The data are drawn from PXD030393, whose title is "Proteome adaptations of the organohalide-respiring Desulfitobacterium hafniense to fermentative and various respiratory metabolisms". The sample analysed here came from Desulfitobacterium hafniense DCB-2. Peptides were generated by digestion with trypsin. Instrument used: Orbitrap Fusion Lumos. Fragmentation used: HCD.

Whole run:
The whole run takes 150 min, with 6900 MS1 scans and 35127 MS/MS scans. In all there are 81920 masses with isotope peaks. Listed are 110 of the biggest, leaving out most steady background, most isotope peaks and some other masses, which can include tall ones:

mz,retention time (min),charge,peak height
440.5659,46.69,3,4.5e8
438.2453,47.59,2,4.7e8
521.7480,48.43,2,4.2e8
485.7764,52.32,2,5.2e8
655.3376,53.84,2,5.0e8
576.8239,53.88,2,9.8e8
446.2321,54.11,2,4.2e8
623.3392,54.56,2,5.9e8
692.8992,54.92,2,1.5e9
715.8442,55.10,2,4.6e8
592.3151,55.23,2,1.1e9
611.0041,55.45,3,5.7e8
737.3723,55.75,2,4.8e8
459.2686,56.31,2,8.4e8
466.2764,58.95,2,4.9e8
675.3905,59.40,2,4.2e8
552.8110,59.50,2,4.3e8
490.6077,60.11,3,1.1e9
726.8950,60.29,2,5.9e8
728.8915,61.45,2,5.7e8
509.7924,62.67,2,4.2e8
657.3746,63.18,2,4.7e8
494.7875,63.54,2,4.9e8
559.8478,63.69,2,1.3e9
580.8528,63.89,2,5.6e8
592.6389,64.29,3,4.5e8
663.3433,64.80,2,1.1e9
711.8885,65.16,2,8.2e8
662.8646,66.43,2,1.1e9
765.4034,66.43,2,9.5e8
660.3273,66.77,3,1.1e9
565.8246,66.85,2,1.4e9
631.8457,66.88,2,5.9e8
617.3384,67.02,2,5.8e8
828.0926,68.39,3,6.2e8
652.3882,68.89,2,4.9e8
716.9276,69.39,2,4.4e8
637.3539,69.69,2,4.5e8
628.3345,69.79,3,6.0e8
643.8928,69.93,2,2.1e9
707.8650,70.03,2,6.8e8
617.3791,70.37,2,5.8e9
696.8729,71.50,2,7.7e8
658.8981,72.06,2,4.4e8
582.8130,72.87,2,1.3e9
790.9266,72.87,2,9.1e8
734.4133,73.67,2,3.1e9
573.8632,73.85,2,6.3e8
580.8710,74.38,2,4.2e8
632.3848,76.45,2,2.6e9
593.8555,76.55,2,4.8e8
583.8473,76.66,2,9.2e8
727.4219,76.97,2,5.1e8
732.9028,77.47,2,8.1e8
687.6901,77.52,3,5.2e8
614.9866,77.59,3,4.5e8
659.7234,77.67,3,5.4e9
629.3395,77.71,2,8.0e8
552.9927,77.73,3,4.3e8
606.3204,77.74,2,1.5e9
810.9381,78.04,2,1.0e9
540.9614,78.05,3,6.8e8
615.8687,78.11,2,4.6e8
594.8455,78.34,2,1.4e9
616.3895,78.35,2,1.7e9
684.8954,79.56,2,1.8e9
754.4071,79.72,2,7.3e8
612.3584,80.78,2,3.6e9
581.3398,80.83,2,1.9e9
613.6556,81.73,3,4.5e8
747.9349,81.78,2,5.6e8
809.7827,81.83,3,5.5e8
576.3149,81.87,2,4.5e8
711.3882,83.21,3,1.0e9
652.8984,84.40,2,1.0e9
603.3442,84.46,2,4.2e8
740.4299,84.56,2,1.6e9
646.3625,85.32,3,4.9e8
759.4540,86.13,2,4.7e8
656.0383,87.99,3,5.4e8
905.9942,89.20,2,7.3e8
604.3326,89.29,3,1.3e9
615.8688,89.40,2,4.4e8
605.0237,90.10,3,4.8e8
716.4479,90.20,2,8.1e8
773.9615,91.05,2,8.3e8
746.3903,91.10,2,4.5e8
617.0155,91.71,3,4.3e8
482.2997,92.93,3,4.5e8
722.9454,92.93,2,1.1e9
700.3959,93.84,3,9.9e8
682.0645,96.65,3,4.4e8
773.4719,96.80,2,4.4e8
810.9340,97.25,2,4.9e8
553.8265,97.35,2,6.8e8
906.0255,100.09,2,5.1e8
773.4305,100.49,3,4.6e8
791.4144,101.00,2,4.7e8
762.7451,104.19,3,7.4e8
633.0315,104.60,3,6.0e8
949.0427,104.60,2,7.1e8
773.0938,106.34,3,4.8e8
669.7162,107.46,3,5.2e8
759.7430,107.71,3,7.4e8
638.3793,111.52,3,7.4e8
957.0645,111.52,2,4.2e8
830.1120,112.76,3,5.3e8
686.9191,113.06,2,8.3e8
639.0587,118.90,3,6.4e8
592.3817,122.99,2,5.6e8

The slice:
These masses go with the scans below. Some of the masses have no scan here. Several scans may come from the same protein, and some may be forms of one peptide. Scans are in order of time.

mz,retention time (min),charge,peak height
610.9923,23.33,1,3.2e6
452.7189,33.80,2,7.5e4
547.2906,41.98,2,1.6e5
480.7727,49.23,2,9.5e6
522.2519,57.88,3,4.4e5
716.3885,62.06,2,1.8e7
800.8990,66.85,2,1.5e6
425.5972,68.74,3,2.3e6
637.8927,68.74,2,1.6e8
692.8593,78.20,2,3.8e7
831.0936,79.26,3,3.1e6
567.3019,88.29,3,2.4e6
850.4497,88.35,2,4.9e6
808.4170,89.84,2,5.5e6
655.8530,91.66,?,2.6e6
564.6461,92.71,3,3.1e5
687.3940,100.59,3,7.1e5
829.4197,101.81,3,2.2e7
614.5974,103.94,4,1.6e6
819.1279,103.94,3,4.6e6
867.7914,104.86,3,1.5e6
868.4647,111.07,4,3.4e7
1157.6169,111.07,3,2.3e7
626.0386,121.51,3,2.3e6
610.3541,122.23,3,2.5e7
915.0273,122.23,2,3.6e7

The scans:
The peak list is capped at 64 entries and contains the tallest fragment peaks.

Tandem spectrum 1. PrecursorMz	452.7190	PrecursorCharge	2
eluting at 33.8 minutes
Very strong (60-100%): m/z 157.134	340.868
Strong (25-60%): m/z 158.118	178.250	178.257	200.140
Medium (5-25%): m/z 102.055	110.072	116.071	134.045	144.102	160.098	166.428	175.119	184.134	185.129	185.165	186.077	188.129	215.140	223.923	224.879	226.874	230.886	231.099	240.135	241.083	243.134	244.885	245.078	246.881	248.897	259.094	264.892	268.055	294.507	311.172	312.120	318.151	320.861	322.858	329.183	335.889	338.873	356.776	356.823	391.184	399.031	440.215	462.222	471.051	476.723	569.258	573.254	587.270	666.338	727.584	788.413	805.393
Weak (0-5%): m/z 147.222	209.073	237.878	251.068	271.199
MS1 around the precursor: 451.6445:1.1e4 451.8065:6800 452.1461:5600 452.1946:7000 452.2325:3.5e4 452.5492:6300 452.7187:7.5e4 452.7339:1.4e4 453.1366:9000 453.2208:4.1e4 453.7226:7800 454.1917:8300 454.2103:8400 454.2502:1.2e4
Candidate: no reliable match

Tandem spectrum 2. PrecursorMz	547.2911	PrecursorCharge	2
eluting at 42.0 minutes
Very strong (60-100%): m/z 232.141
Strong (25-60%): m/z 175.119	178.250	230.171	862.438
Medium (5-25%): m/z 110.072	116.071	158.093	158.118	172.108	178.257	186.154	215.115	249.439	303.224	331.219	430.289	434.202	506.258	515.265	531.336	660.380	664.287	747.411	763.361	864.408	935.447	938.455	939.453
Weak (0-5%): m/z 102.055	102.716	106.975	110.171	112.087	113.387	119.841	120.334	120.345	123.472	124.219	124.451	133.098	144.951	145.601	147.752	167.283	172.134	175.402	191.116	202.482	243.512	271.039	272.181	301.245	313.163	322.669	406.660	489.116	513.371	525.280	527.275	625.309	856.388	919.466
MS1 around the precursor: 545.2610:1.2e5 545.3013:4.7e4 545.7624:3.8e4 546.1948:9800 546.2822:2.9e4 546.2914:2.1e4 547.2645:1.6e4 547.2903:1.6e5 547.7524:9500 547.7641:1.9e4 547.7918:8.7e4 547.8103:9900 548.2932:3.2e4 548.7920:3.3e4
Candidate: (tmt)-TVTESDGR
Reliability: 99%
From: Uncharacterized protein (Dhaf_3409, B8FPJ5)
Fragment annotation: 175.119 is y1+ +R, 232.141 is y2+ +G, 434.202 is y4+ +SD, 664.287 is y6+ +TE, 763.361 is y7+ +V, 331.219 is b1+ +(tmt)-T, 430.289 is b2+ +V, 531.336 is b3+ +T, 660.380 is b4+ +E, 747.411 is b5+ +S, 862.438 is b6+ +D, 919.466 is b7+ +G, 158.093 is y1-NH3+, 215.115 is y2-NH3+, 303.224 is a1+, 102.055 is immonium E, 112.087 is immonium R-NH3, 230.171 is whole tag

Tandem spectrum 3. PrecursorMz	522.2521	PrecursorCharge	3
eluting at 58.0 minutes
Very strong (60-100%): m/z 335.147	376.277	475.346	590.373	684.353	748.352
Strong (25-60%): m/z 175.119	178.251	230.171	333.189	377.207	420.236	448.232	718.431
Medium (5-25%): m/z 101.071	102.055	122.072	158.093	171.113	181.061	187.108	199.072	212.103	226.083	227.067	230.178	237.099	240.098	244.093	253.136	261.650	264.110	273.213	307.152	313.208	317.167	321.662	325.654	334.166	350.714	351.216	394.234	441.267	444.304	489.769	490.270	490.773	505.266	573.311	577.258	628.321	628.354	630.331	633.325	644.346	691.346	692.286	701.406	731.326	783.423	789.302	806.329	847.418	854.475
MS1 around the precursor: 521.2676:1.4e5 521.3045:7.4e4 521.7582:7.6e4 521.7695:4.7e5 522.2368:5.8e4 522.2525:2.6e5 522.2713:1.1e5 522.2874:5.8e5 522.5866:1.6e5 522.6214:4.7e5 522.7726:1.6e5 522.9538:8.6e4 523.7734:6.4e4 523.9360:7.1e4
Candidate: unassigned

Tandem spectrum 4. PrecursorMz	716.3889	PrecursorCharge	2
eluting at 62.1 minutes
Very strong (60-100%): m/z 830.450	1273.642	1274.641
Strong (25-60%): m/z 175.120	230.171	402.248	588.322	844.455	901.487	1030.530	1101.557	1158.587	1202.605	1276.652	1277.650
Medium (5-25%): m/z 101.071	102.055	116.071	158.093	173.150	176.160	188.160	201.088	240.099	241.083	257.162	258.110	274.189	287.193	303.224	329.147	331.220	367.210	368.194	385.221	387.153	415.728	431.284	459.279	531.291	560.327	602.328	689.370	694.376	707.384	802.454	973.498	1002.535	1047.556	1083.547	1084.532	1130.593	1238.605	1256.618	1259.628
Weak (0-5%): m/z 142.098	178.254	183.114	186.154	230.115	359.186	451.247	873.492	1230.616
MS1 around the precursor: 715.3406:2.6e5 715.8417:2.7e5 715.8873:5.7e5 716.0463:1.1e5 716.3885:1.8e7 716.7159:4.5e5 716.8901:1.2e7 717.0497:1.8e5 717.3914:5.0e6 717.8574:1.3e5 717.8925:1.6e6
Candidate: (tmt)-TQEEIAEQVR
Reliability: 99%
From: Uncharacterized protein (Dhaf_3409, B8FPJ5)
Fragment annotation: 175.120 is y1+ +R, 274.189 is y2+ +V, 402.248 is y3+ +Q, 531.291 is y4+ +E, 602.328 is y5+ +A, 844.455 is y7+ +EI, 973.498 is y8+ +E, 1101.557 is y9+ +Q, 331.220 is b1+ +(tmt)-T, 459.279 is b2+ +Q, 588.322 is b3+ +E, 830.450 is b5+ +EI, 901.487 is b6+ +A, 1030.530 is b7+ +E, 1158.587 is b8+ +Q, 158.093 is y1-NH3+, 257.162 is y2-NH3+, 385.221 is y3-NH3+, 1083.547 is y9-H2O+, 1084.532 is y9-NH3+, 303.224 is a1+, 431.284 is a2+, 560.327 is a3+, 802.454 is a5+, 873.492 is a6+, 1002.535 is a7+, 1130.593 is a8+, 707.384 is parent-H2O++, 201.088 is internal AE, 230.115 is internal QE-CO, 240.099 is internal QE-H2O, 258.110 is internal QE, 329.147 is internal AEQ, 387.153 is internal QEE, 101.071 is immonium Q, 102.055 is immonium E, 230.171 is whole tag

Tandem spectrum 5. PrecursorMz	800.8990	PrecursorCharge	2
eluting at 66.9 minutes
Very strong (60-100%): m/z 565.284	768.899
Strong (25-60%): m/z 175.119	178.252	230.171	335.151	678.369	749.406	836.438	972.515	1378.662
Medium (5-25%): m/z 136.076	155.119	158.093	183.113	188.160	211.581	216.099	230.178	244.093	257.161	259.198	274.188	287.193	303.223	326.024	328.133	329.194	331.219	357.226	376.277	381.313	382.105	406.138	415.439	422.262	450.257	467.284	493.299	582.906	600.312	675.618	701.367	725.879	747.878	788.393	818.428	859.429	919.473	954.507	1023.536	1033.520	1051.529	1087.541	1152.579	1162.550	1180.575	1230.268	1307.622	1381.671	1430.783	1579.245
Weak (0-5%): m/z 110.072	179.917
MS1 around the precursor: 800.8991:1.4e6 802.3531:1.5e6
Candidate: (tmt)-GYDLASTNEM(ox)VR
Reliability: 99%
From: Transcriptional regulator, TetR family (Dhaf_3295, B8G2G3)
Fragment annotation: 175.119 is y1+ +R, 274.188 is y2+ +V, 287.193 is b1+ +(tmt)-G, 450.257 is b2+ +Y, 565.284 is b3+ +D, 678.369 is b4+ +L, 749.406 is b5+ +A, 836.438 is b6+ +S, 1051.529 is b8+ +TN, 1180.575 is b9+ +E, 158.093 is y1-NH3+, 257.161 is y2-NH3+, 357.226 is y3-CH4SO+, 600.312 is y5-CH4SO+, 788.393 is y7-CH4SO+, 859.429 is y8-CH4SO+, 972.515 is y9-CH4SO+, 1087.541 is y10-CH4SO+, 818.428 is b6-H2O+, 919.473 is b7-H2O+, 1033.520 is b8-H2O+, 259.198 is a1+, 422.262 is a2+, 1023.536 is a8+, 1152.579 is a9+, 768.899 is parent-CH4SO++, 216.099 is internal TN, 244.093 is internal NE, 136.076 is immonium Y, 230.171 is whole tag

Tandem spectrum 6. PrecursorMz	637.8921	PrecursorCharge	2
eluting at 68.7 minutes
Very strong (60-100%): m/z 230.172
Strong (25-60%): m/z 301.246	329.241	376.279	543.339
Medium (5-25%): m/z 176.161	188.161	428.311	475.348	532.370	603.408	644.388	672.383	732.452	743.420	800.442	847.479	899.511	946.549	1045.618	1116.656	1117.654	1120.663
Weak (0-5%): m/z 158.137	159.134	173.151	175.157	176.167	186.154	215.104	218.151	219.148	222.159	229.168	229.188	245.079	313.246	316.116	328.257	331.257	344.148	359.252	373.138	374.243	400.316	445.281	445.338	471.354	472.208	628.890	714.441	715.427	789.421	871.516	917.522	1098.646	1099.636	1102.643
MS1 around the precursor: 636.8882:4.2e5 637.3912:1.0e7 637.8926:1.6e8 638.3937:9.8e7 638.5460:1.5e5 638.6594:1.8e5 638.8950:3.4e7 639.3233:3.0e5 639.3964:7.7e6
Candidate: (tmt)-VVDEAGVK(tmt)
Reliability: 99%
From: Large ribosomal subunit protein uL10 (rplJ, B8G1V2)
Fragment annotation: 376.279 is y1+ +K(tmt), 475.348 is y2+ +V, 532.370 is y3+ +G, 603.408 is y4+ +A, 732.452 is y5+ +E, 847.479 is y6+ +D, 946.549 is y7+ +V, 329.241 is b1+ +(tmt)-V, 428.311 is b2+ +V, 543.339 is b3+ +D, 672.383 is b4+ +E, 743.420 is b5+ +A, 800.442 is b6+ +G, 899.511 is b7+ +V, 359.252 is y1-NH3+, 714.441 is y5-H2O+, 715.427 is y5-NH3+, 301.246 is a1+, 400.316 is a2+, 644.388 is a4+, 871.516 is a7+, 628.890 is parent-H2O++, 215.104 is internal VD, 245.079 is internal DE, 316.116 is internal DEA, 344.148 is internal VDE, 373.138 is internal DEAG, 230.172 is whole tag

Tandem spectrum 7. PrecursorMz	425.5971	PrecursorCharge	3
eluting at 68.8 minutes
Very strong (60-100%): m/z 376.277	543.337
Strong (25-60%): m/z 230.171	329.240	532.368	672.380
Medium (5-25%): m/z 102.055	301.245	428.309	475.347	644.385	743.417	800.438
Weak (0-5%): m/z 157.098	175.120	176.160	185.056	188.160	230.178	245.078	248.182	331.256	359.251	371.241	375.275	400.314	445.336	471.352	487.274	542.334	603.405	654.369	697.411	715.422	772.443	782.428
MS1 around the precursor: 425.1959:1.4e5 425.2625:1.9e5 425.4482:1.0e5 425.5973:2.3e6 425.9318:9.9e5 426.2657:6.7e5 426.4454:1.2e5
The same neutral mass as scan 6, at another charge and at about the same time. The peaks in common include scan 6's b3+, b4+, b5+, b6+, y1+, y2+, y3+ and y4+.
Candidate: (tmt)-VVDEAGVK(tmt)
Reliability: 99%
From: Large ribosomal subunit protein uL10 (rplJ, B8G1V2)
Fragment annotation: 376.277 is y1+ +K(tmt), 475.347 is y2+ +V, 532.368 is y3+ +G, 603.405 is y4+ +A, 329.240 is b1+ +(tmt)-V, 428.309 is b2+ +V, 543.337 is b3+ +D, 672.380 is b4+ +E, 743.417 is b5+ +A, 800.438 is b6+ +G, 359.251 is y1-NH3+, 715.422 is y5-NH3+, 654.369 is b4-H2O+, 782.428 is b6-H2O+, 301.245 is a1+, 400.314 is a2+, 644.385 is a4+, 772.443 is a6+, 157.098 is internal GV, 245.078 is internal DE, 102.055 is immonium E, 230.171 is whole tag

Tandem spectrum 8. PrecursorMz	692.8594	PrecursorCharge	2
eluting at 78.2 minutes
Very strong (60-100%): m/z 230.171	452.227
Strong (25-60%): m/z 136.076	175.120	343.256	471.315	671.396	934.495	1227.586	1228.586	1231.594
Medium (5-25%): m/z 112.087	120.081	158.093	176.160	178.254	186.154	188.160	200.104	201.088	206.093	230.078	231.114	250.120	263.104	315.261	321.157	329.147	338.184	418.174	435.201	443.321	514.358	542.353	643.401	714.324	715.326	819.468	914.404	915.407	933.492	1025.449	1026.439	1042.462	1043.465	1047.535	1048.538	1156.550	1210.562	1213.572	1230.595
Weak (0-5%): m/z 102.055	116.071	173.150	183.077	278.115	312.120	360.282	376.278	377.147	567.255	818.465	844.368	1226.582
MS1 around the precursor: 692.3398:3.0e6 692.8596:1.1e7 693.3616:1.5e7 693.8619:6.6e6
Candidate: (tmt)-LQAEFDNYR
Reliability: 99%
From: Protein GrpE (grpE, B8FUN5)
Fragment annotation: 175.120 is y1+ +R, 338.184 is y2+ +Y, 452.227 is y3+ +N, 567.255 is y4+ +D, 714.324 is y5+ +F, 914.404 is y7+ +AE, 1042.462 is y8+ +Q, 343.256 is b1+ +(tmt)-L, 471.315 is b2+ +Q, 542.353 is b3+ +A, 671.396 is b4+ +E, 818.465 is b5+ +F, 933.492 is b6+ +D, 1047.535 is b7+ +N, 158.093 is y1-NH3+, 321.157 is y2-NH3+, 435.201 is y3-NH3+, 315.261 is a1+, 443.321 is a2+, 514.358 is a3+, 643.401 is a4+, 183.077 is internal AE-H2O, 200.104 is internal QA, 201.088 is internal AE, 230.078 is internal DN, 250.120 is internal NY-CO, 263.104 is internal FD, 278.115 is internal NY, 329.147 is internal QAE, 377.147 is internal FDN, 102.055 is immonium E, 112.087 is immonium R-NH3, 120.081 is immonium F, 136.076 is immonium Y, 230.171 is whole tag

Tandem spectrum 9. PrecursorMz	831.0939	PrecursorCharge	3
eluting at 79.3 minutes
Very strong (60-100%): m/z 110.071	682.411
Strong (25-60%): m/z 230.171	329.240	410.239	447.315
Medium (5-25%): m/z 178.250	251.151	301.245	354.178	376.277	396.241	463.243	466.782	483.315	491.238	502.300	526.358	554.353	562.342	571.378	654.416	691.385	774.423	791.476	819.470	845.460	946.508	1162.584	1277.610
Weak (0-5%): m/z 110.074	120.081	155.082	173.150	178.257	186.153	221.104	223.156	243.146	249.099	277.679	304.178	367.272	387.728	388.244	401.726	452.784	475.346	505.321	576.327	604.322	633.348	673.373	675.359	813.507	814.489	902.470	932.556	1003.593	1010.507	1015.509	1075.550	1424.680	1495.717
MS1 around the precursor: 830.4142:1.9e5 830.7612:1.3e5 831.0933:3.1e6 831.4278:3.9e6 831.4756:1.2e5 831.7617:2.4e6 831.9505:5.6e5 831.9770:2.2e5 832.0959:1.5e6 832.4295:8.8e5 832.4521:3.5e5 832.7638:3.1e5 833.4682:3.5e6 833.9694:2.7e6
Candidate: no peptide assigned

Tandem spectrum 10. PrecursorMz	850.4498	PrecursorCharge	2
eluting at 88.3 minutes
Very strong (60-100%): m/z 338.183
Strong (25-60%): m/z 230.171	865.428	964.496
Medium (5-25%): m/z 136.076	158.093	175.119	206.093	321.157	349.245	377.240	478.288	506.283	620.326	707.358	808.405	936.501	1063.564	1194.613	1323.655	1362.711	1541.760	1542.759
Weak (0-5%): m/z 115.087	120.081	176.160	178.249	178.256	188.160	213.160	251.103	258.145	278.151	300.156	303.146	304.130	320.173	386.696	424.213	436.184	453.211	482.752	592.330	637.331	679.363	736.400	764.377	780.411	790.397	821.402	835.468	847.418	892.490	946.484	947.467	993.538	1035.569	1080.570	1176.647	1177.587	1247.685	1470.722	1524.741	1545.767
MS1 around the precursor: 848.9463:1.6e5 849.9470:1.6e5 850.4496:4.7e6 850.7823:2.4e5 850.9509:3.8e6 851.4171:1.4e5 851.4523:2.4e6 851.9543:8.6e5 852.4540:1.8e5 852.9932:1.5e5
Candidate: (tmt)-FQ(deam)NSTGVVLADYR
Reliability: 99%
From: Large ribosomal subunit protein uL10 (rplJ, B8G1V2)
Fragment annotation: 175.119 is y1+ +R, 338.183 is y2+ +Y, 453.211 is y3+ +D, 637.331 is y5+ +LA, 736.400 is y6+ +V, 835.468 is y7+ +V, 892.490 is y8+ +G, 993.538 is y9+ +T, 1080.570 is y10+ +S, 1194.613 is y11+ +N, 1323.655 is y12+ +Q(deam), 377.240 is b1+ +(tmt)-F, 506.283 is b2+ +Q(deam), 620.326 is b3+ +N, 707.358 is b4+ +S, 808.405 is b5+ +T, 865.428 is b6+ +G, 964.496 is b7+ +V, 1063.564 is b8+ +V, 1176.647 is b9+ +L, 1247.685 is b10+ +A, 1362.711 is b11+ +D, 158.093 is y1-NH3+, 320.173 is y2-H2O+, 321.157 is y2-NH3+, 436.184 is y3-NH3+, 1177.587 is y11-NH3+, 790.397 is b5-H2O+, 847.418 is b6-H2O+, 946.484 is b7-H2O+, 947.467 is b7-NH3+, 349.245 is a1+, 478.288 is a2+, 592.330 is a3+, 679.363 is a4+, 780.411 is a5+, 936.501 is a7+, 1035.569 is a8+, 213.160 is internal VL, 258.145 is internal TGV, 300.156 is internal LAD, 120.081 is immonium F, 136.076 is immonium Y, 230.171 is whole tag

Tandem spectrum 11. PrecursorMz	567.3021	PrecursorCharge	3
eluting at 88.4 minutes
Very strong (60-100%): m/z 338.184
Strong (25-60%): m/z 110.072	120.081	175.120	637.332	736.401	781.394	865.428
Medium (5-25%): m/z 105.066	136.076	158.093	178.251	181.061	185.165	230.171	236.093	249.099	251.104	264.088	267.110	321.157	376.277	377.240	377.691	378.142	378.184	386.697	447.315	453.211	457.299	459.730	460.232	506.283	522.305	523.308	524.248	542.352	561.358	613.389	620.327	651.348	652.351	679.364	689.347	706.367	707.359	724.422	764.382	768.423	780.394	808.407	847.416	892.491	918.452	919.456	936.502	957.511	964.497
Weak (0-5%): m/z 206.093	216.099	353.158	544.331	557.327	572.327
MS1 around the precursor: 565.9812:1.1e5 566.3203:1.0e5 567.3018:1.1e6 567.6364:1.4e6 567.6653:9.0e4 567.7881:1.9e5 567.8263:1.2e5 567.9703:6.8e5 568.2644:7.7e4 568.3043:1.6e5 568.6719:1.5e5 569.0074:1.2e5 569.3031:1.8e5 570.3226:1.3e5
The same neutral mass as scan 10, in a different charge state and at about the same time. The peaks in common include that scan's b6+, b7+, y1+, y2+, y3+, y5+, y6+ and y8+.
Candidate: (tmt)-FQ(deam)NSTGVVLADYR
Reliability: 95%
From: Large ribosomal subunit protein uL10 (rplJ, B8G1V2)
Fragment annotation: 175.120 is y1+ +R, 338.184 is y2+ +Y, 453.211 is y3+ +D, 524.248 is y4+ +A, 637.332 is y5+ +L, 736.401 is y6+ +V, 892.491 is y8+ +GV, 377.240 is b1+ +(tmt)-F, 506.283 is b2+ +Q(deam), 620.327 is b3+ +N, 707.359 is b4+ +S, 808.407 is b5+ +T, 865.428 is b6+ +G, 964.497 is b7+ +V, 158.093 is y1-NH3+, 321.157 is y2-NH3+, 689.347 is b4-H2O+, 847.416 is b6-H2O+, 679.364 is a4+, 936.502 is a7+, 120.081 is immonium F, 136.076 is immonium Y, 230.171 is whole tag

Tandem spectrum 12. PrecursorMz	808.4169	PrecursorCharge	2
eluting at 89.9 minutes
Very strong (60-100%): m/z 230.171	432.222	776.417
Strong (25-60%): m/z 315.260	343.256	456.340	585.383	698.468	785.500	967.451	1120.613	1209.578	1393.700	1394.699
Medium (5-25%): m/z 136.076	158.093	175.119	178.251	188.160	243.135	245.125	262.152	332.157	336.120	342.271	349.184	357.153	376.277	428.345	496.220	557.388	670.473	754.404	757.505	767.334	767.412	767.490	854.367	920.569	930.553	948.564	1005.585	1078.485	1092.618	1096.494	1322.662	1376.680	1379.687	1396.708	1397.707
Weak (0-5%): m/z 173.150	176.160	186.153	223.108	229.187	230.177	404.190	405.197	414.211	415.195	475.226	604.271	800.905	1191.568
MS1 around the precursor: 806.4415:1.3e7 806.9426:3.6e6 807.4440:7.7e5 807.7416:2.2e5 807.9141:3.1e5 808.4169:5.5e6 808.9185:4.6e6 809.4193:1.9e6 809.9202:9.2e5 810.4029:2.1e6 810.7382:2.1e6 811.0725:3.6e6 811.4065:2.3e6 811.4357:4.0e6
Candidate: (tmt)-ILELSYGDM(ox)SSR
Reliability: 99%
From: Ferric uptake regulator, Fur family (Dhaf_4078, B8FT71)
Fragment annotation: 175.119 is y1+ +R, 262.152 is y2+ +S, 349.184 is y3+ +S, 496.220 is y4+ +M(ox), 343.256 is b1+ +(tmt)-I, 456.340 is b2+ +L, 585.383 is b3+ +E, 698.468 is b4+ +L, 785.500 is b5+ +S, 948.564 is b6+ +Y, 1005.585 is b7+ +G, 1120.613 is b8+ +D, 158.093 is y1-NH3+, 245.125 is y2-NH3+, 332.157 is y3-NH3+, 432.222 is y4-CH4SO+, 604.271 is y6-CH4SO+, 767.334 is y7-CH4SO+, 854.367 is y8-CH4SO+, 967.451 is y9-CH4SO+, 1096.494 is y10-CH4SO+, 1209.578 is y11-CH4SO+, 767.490 is b5-H2O+, 930.553 is b6-H2O+, 315.260 is a1+, 428.345 is a2+, 557.388 is a3+, 670.473 is a4+, 757.505 is a5+, 920.569 is a6+, 1092.618 is a8+, 776.417 is parent-CH4SO++, 336.120 is internal YGD, 136.076 is immonium Y, 230.171 is whole tag

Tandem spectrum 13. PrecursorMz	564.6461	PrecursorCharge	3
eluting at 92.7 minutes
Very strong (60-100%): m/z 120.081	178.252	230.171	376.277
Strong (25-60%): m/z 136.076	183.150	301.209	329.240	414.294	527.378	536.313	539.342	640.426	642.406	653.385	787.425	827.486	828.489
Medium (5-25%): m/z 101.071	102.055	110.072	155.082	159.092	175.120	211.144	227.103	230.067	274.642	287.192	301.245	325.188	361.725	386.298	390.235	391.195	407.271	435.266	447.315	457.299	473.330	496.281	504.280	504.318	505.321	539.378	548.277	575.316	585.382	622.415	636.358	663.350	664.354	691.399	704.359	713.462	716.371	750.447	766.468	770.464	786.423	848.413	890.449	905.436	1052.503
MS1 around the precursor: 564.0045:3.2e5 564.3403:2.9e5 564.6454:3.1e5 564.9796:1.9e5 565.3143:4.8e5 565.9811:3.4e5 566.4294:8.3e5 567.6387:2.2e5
Candidate: (tmt)-VPITFGGSEALSER
Reliability: 99%
From: Large ribosomal subunit protein bL25 (rplY, B8FW28)
Fragment annotation: 175.120 is y1+ +R, 391.195 is y3+ +SE, 504.280 is y4+ +L, 575.316 is y5+ +A, 704.359 is y6+ +E, 848.413 is y8+ +GS, 905.436 is y9+ +G, 1052.503 is y10+ +F, 329.240 is b1+ +(tmt)-V, 539.378 is b3+ +PI, 640.426 is b4+ +T, 622.415 is b4-H2O+, 301.245 is a1+, 102.055 is immonium E, 120.081 is immonium F, 230.171 is whole tag

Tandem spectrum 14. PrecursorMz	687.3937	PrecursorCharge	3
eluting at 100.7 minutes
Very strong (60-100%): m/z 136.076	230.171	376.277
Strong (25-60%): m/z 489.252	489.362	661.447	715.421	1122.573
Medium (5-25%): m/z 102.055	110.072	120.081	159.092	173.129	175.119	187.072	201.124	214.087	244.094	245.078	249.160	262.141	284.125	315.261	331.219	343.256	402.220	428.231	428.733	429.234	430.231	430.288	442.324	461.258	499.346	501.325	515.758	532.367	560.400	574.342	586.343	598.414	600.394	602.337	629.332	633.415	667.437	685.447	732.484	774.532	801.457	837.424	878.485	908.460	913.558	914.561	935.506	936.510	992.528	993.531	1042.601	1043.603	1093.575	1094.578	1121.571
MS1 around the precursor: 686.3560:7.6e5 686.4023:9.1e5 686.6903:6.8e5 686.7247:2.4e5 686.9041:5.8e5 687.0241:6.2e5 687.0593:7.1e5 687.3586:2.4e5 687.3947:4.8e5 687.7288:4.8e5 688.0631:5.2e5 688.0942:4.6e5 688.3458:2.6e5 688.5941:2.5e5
Candidate: no reliable match

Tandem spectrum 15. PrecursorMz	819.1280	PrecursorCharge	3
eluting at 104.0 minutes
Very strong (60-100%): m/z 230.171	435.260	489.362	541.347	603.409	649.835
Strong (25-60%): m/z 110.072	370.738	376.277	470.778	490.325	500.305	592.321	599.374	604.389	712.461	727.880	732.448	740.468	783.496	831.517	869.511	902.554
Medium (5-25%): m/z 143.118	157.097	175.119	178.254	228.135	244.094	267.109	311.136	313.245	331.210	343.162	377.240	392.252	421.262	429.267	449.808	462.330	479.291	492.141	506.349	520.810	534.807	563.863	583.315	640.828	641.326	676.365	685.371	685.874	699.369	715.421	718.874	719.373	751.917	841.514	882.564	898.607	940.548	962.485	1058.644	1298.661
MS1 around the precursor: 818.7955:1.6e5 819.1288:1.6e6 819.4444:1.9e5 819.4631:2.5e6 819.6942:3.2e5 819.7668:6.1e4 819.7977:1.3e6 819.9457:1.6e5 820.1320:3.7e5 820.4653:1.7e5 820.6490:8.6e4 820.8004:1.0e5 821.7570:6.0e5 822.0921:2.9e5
Candidate: (tmt)-FLLHEAQDDVGVAVQDIK(tmt)
Reliability: 99%
From: SAF domain protein (Dhaf_4419, B8FVM2)
Fragment annotation: 376.277 is y1+ +K(tmt), 489.362 is y2+ +I, 604.389 is y3+ +D, 732.448 is y4+ +Q, 831.517 is y5+ +V, 902.554 is y6+ +A, 1058.644 is y8+ +GV, 377.240 is b1+ +(tmt)-F, 490.325 is b2+ +L, 603.409 is b3+ +L, 740.468 is b4+ +H, 370.738 is b4++, 869.511 is b5+ +E, 435.260 is b5++, 940.548 is b6+ +A, 470.778 is b6++, 534.807 is b7++ +Q, 592.321 is b8++ +D, 1298.661 is b9+ +D, 649.835 is b9++, 699.369 is b10++ +V, 727.880 is b11++ +G, 715.421 is y4-NH3+, 685.874 is y11-NH3++, 583.315 is b8-H2O++, 640.828 is b9-H2O++, 641.326 is b9-NH3++, 718.874 is b11-H2O++, 719.373 is b11-NH3++, 462.330 is a2+, 841.514 is a5+, 157.097 is internal VG, 228.135 is internal VQ, 244.094 is internal QD, 267.109 is internal HE, 343.162 is internal VQD, 110.072 is immonium H, 230.171 is whole tag

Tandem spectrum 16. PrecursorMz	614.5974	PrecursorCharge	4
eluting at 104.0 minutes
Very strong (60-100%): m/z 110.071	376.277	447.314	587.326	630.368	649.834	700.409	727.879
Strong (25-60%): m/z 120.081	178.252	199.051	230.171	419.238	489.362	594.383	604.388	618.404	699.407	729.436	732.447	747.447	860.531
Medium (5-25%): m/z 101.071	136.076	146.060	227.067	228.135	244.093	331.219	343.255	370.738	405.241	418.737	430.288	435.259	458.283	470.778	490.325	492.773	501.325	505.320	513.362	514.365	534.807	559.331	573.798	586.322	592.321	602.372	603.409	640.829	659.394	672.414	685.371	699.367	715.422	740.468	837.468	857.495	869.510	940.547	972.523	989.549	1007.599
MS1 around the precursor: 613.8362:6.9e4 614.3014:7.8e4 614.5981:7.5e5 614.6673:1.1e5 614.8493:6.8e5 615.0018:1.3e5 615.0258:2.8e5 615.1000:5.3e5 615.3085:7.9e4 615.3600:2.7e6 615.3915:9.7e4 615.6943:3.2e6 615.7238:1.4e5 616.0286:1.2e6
Same neutral mass as scan 15, in a different charge state and at about the same time. The peaks in common include that scan's b8++, b9++, b10++, b11++, y1+, y2+, y3+ and y4+.
Candidate: (tmt)-FLLHEAQDDVGVAVQDIK(tmt)
Reliability: 99%
From: SAF domain protein (Dhaf_4419, B8FVM2)
Fragment annotation: 376.277 is y1+ +K(tmt), 489.362 is y2+ +I, 604.388 is y3+ +D, 732.447 is y4+ +Q, 490.325 is b2+ +(tmt)-FL, 603.409 is b3+ +L, 740.468 is b4+ +H, 370.738 is b4++, 869.510 is b5+ +E, 435.259 is b5++, 940.547 is b6+ +A, 470.778 is b6++, 534.807 is b7++ +Q, 592.321 is b8++ +D, 649.834 is b9++ +D, 699.367 is b10++ +V, 727.879 is b11++ +G, 715.422 is y4-NH3+, 640.829 is b9-H2O++, 228.135 is internal GVA, 101.071 is immonium Q, 110.071 is immonium H, 120.081 is immonium F, 230.171 is whole tag
Likely co-fragmented peptide: (tmt)-DLEIHFLELEK(tmt), 3+, precursor 615.36. Ions: 458.283 is b2+, 505.320 is y2+, 587.326 is b3+, 618.404 is y3+, 700.409 is b4+, 747.447 is y4+, 837.468 is b5+, 860.531 is y5+, 1007.599 is y6+

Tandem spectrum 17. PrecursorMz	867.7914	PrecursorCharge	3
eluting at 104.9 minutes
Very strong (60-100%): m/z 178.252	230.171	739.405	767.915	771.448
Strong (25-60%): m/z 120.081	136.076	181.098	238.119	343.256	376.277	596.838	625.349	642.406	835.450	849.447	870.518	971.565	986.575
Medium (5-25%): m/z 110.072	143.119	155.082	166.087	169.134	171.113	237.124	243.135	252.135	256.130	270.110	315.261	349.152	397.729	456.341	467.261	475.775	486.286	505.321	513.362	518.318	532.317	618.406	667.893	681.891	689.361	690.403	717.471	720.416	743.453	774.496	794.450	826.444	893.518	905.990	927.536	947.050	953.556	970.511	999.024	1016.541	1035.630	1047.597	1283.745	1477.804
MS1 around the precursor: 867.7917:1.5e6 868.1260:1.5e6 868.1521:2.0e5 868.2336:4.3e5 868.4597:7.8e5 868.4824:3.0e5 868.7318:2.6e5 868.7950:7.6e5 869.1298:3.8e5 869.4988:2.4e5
Candidate: (tmt)-RAAHEVGIEGLDGYLEGPTAVAF
Reliability: 99%
From: Large ribosomal subunit protein uL10 (rplJ, B8G1V2)
Fragment annotation: 166.087 is y1+ +F, 237.124 is y2+ +A, 794.450 is b5+, 397.729 is b5++, 893.518 is b6+ +V, 475.775 is b7++ +G, 532.317 is b8++ +I, 596.838 is b9++ +E, 625.349 is b10++ +G, 681.891 is b11++ +L, 1477.804 is b12+ +D, 739.405 is b12++, 767.915 is b13++ +G, 849.447 is b14++ +Y, 905.990 is b15++ +L, 970.511 is b16++ +E, 999.024 is b17++ +G, 467.261 is b7-NH3++, 238.119 is internal GPT-H2O, 256.130 is internal GPT, 110.072 is immonium H, 120.081 is immonium F, 136.076 is immonium Y, 230.171 is whole tag

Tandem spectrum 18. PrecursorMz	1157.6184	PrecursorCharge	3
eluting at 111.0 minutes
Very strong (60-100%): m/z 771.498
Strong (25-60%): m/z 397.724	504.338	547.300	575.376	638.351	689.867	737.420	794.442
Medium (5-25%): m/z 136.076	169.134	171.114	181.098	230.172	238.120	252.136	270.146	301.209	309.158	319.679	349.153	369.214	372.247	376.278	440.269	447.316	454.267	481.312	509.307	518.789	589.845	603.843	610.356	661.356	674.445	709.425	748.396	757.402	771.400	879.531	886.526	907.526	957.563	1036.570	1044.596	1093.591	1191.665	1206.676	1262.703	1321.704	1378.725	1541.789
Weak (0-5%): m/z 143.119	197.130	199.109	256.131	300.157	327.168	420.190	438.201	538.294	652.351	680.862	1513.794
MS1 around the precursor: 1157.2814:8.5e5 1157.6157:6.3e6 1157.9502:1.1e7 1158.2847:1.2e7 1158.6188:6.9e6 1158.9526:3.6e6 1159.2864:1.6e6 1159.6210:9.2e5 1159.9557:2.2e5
Candidate: (tmt)-AAHEVGIEGLDGYLEGPTAVAFSADPVAGAK(tmt)
Reliability: 99%
From: Large ribosomal subunit protein uL10 (rplJ, B8G1V2)
Fragment annotation: 376.278 is y1+ +K(tmt), 447.316 is y2+ +A, 504.338 is y3+ +G, 575.376 is y4+ +A, 674.445 is y5+ +V, 771.498 is y6+ +P, 886.526 is y7+ +D, 957.563 is y8+ +A, 1044.596 is y9+ +S, 1191.665 is y10+ +F, 1262.703 is y11+ +A, 301.209 is b1+ +(tmt)-A, 372.247 is b2+ +A, 509.307 is b3+ +H, 638.351 is b4+ +E, 319.679 is b4++, 737.420 is b5+ +V, 369.214 is b5++, 794.442 is b6+ +G, 397.724 is b6++, 907.526 is b7+ +I, 454.267 is b7++, 1036.570 is b8+ +E, 518.789 is b8++, 1093.591 is b9+ +G, 547.300 is b9++, 1206.676 is b10+ +L, 603.843 is b10++, 1321.704 is b11+ +D, 661.356 is b11++, 1378.725 is b12+ +G, 689.867 is b12++, 1541.789 is b13+ +Y, 771.400 is b13++, 538.294 is b9-H2O++, 652.351 is b11-H2O++, 680.862 is b12-H2O++, 481.312 is a3+, 610.356 is a4+, 709.425 is a5+, 879.531 is a7+, 1513.794 is a13+, 143.119 is internal GI-CO, 169.134 is internal PV-CO, 171.114 is internal GI, 181.098 is internal PT-H2O, 197.130 is internal PV, 199.109 is internal PT, 238.120 is internal GPT-H2O, 252.136 is internal PTA-H2O, 256.131 is internal GPT, 270.146 is internal PTA, 300.157 is internal GIE, 327.168 is internal GPTA, 136.076 is immonium Y, 230.172 is whole tag

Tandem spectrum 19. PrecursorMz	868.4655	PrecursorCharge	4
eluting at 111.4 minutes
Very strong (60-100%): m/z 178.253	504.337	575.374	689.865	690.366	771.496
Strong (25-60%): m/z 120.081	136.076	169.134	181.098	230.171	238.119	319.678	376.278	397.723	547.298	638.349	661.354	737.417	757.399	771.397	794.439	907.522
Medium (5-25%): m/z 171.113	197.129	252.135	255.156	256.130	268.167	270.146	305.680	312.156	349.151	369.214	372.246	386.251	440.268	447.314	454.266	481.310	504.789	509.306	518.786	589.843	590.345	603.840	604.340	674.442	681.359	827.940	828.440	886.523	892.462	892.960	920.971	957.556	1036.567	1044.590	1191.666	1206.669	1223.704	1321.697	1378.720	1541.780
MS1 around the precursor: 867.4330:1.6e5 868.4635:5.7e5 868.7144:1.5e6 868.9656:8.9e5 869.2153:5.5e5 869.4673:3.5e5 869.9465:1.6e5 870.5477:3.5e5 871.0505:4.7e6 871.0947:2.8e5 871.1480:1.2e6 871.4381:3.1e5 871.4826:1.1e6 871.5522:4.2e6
Same neutral mass as scan 18, in a different charge state and at about the same time. Recurring here: that scan's y3+, y4+, y5+, y6+, y7+, y8+, y9+ and y10+.
Candidate: (tmt)-AAHEVGIEGLDGYLEGPTAVAFSADPVAGAK(tmt)
Reliability: 99%
From: Large ribosomal subunit protein uL10 (rplJ, B8G1V2)
Fragment annotation: 376.278 is y1+ +K(tmt), 447.314 is y2+ +A, 504.337 is y3+ +G, 575.374 is y4+ +A, 674.442 is y5+ +V, 771.496 is y6+ +P, 386.251 is y6++, 886.523 is y7+ +D, 957.556 is y8+ +A, 1044.590 is y9+ +S, 1191.666 is y10+ +F, 372.246 is b2+ +(tmt)-AA, 509.306 is b3+ +H, 255.156 is b3++, 638.349 is b4+ +E, 319.678 is b4++, 737.417 is b5+ +V, 369.214 is b5++, 794.439 is b6+ +G, 397.723 is b6++, 907.522 is b7+ +I, 454.266 is b7++, 1036.567 is b8+ +E, 518.786 is b8++, 547.298 is b9++ +G, 1206.669 is b10+ +L, 603.840 is b10++, 1321.697 is b11+ +D, 661.354 is b11++, 1378.720 is b12+ +G, 689.865 is b12++, 1541.780 is b13+ +Y, 771.397 is b13++, 827.940 is b14++ +L, 892.462 is b15++ +E, 920.971 is b16++ +G, 481.310 is a3+, 169.134 is internal PV-CO, 171.113 is internal GI, 197.129 is internal PV, 238.119 is internal GPT-H2O, 252.135 is internal PTA-H2O, 256.130 is internal GPT, 268.167 is internal PVA, 270.146 is internal PTA, 312.156 is internal DPV, 120.081 is immonium F, 136.076 is immonium Y, 230.171 is whole tag, 604.340 is b10++ iso1, 690.366 is b12++ iso1, 892.960 is b15++ iso1

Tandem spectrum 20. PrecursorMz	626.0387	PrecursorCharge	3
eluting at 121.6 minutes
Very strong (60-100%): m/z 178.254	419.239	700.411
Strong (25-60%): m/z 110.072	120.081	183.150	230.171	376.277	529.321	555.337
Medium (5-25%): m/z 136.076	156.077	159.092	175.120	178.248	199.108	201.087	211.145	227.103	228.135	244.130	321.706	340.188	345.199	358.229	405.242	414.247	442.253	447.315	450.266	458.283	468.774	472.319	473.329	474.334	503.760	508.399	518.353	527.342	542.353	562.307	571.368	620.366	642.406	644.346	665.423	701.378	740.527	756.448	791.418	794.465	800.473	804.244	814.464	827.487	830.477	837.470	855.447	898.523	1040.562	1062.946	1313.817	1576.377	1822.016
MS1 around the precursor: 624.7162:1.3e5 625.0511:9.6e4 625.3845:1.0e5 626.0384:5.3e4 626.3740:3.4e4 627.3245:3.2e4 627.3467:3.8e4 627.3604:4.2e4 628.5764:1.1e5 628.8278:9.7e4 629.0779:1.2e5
Candidate: (tmt)-DAIINAALAEFAAK(tmt)
Reliability: 98%
From: Transcriptional regulator, TetR family (Dhaf_3295, B8G2G3)
Fragment annotation: 376.277 is y1+ +K(tmt), 447.315 is y2+ +A, 518.353 is y3+ +A, 665.423 is y4+ +F, 794.465 is y5+ +E, 345.199 is b1+ +(tmt)-D, 529.321 is b3+ +AI, 642.406 is b4+ +I, 756.448 is b5+ +N, 827.487 is b6+ +A, 898.523 is b7+ +A, 620.366 is parent-NH3+++, 120.081 is immonium F, 230.171 is whole tag

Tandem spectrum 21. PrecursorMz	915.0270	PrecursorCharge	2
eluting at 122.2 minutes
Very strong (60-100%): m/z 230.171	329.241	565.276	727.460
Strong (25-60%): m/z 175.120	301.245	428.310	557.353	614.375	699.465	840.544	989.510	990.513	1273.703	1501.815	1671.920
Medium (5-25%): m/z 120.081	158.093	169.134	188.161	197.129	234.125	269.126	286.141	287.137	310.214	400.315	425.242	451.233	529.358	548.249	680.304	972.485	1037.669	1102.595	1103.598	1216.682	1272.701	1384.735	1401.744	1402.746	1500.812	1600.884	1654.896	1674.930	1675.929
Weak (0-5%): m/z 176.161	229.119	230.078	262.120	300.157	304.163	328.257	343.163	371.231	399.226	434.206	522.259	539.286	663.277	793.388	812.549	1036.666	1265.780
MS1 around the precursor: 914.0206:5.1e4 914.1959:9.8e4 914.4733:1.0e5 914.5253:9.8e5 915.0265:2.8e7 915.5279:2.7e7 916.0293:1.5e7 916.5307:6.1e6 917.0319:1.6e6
Candidate: (tmt)-VVEGLLPVLDNFER
Reliability: 99%
From: Protein GrpE (grpE, B8FUN5)
Fragment annotation: 175.120 is y1+ +R, 304.163 is y2+ +E, 451.233 is y3+ +F, 565.276 is y4+ +N, 680.304 is y5+ +D, 793.388 is y6+ +L, 989.510 is y8+ +PV, 1102.595 is y9+ +L, 1272.701 is y11+ +GL, 1401.744 is y12+ +E, 1500.812 is y13+ +V, 329.241 is b1+ +(tmt)-V, 428.310 is b2+ +V, 557.353 is b3+ +E, 614.375 is b4+ +G, 727.460 is b5+ +L, 840.544 is b6+ +L, 1036.666 is b8+ +PV, 158.093 is y1-NH3+, 287.137 is y2-NH3+, 434.206 is y3-NH3+, 548.249 is y4-NH3+, 663.277 is y5-NH3+, 972.485 is y8-NH3+, 301.245 is a1+, 400.315 is a2+, 529.358 is a3+, 699.465 is a5+, 812.549 is a6+, 169.134 is internal PV-CO, 197.129 is internal PV, 229.119 is internal VE, 230.078 is internal DN, 234.125 is internal NF-CO, 262.120 is internal NF, 286.141 is internal VEG, 300.157 is internal EGL, 310.214 is internal LPV, 343.163 is internal LDN, 399.226 is internal VEGL, 425.242 is internal PVLD, 539.286 is internal PVLDN, 120.081 is immonium F, 230.171 is whole tag, 990.513 is y8+ iso1, 1037.669 is b8+ iso1

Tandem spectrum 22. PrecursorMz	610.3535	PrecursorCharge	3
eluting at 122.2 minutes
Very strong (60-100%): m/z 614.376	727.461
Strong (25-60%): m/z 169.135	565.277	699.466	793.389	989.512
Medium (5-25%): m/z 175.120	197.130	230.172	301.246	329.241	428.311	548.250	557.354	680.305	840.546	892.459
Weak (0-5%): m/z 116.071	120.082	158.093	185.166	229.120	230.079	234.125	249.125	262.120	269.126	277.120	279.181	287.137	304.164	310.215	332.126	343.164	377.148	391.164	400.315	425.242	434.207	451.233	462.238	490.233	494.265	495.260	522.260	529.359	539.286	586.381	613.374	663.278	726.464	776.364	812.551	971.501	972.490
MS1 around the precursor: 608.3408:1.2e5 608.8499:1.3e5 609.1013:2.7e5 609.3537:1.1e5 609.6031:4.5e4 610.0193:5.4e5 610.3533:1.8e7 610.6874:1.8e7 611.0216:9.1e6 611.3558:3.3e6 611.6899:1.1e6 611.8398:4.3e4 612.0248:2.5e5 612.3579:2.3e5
The same neutral mass as scan 21, at another charge and at about the same time. The peaks in common include that scan's b6+, y1+, y2+, y3+, y4+, y5+, y6+ and y8+.
Candidate: (tmt)-VVEGLLPVLDNFER
Reliability: 99%
From: Protein GrpE (grpE, B8FUN5)
Fragment annotation: 175.120 is y1+ +R, 304.164 is y2+ +E, 451.233 is y3+ +F, 565.277 is y4+ +N, 680.305 is y5+ +D, 793.389 is y6+ +L, 892.459 is y7+ +V, 989.512 is y8+ +P, 495.260 is y8++, 329.241 is b1+ +(tmt)-V, 428.311 is b2+ +V, 557.354 is b3+ +E, 614.376 is b4+ +G, 727.461 is b5+ +L, 840.546 is b6+ +L, 158.093 is y1-NH3+, 287.137 is y2-NH3+, 434.207 is y3-NH3+, 548.250 is y4-NH3+, 663.278 is y5-NH3+, 776.364 is y6-NH3+, 971.501 is y8-H2O+, 972.490 is y8-NH3+, 301.246 is a1+, 400.315 is a2+, 529.359 is a3+, 586.381 is a4+, 699.466 is a5+, 812.551 is a6+, 169.135 is internal PV-CO, 197.130 is internal PV, 229.120 is internal VE, 230.079 is internal DN, 234.125 is internal NF-CO, 249.125 is internal FE-CO, 262.120 is internal NF, 277.120 is internal FE, 310.215 is internal LPV, 343.164 is internal LDN, 377.148 is internal DNF, 391.164 is internal NFE, 425.242 is internal PVLD, 490.233 is internal LDNF, 539.286 is internal PVLDN, 120.082 is immonium F, 230.172 is whole tag

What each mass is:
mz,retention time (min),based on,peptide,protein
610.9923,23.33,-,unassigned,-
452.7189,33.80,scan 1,unassigned,-
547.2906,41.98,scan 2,(tmt)-TVTESDGR,Uncharacterized protein (B8FPJ5)
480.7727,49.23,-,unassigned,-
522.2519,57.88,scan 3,unassigned,-
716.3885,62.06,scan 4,(tmt)-TQEEIAEQVR,Uncharacterized protein (B8FPJ5)
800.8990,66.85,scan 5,(tmt)-GYDLASTNEM(ox)VR,"Transcriptional regulator, TetR family (B8G2G3)"
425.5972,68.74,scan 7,(tmt)-VVDEAGVK(tmt),rplJ
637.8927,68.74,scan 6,(tmt)-VVDEAGVK(tmt),rplJ
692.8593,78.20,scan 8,(tmt)-LQAEFDNYR,grpE
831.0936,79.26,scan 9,unassigned,-
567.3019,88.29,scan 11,(tmt)-FQ(deam)NSTGVVLADYR,rplJ
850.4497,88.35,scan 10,(tmt)-FQ(deam)NSTGVVLADYR,rplJ
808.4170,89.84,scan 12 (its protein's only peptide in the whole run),(tmt)-ILELSYGDM(ox)SSR,"Ferric uptake regulator, Fur family (B8FT71) (rests on one peptide)"
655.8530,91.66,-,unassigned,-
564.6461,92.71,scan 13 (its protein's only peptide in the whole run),(tmt)-VPITFGGSEALSER,rplY (rests on one peptide)
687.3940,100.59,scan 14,unassigned,-
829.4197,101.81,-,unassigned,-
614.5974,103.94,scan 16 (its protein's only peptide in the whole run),(tmt)-FLLHEAQDDVGVAVQDIK(tmt),SAF domain protein (B8FVM2) (rests on one peptide)
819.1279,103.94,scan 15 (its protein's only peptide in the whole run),(tmt)-FLLHEAQDDVGVAVQDIK(tmt),SAF domain protein (B8FVM2) (rests on one peptide)
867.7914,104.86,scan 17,(tmt)-RAAHEVGIEGLDGYLEGPTAVAF,rplJ
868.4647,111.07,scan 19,(tmt)-AAHEVGIEGLDGYLEGPTAVAFSADPVAGAK(tmt),rplJ
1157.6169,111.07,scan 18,(tmt)-AAHEVGIEGLDGYLEGPTAVAFSADPVAGAK(tmt),rplJ
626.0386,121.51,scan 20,(tmt)-DAIINAALAEFAAK(tmt),"Transcriptional regulator, TetR family (B8G2G3)"
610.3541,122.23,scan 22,(tmt)-VVEGLLPVLDNFER,grpE
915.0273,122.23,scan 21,(tmt)-VVEGLLPVLDNFER,grpE

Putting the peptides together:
- Scans 2 and 4: 2 peptides of Uncharacterized protein (Dhaf_3409, B8FPJ5). These scans cover residues 37-46 and 74-81 of its 153 residues.
- Scans 5 and 20: 2 peptides of Transcriptional regulator, TetR family (Dhaf_3295, B8G2G3). These scans cover residues 14-39 of its 208 residues.
- Scans 6, 7, 10, 11, 17, 18 and 19: 4 peptides of Large ribosomal subunit protein uL10 (rplJ, B8G1V2). These scans cover residues 18-30, 61-92 and 115-122 of its 174 residues.
- Scans 8, 21 and 22: 2 peptides of Protein GrpE (grpE, B8FUN5). These scans cover residues 85-93 and 111-124 of its 213 residues.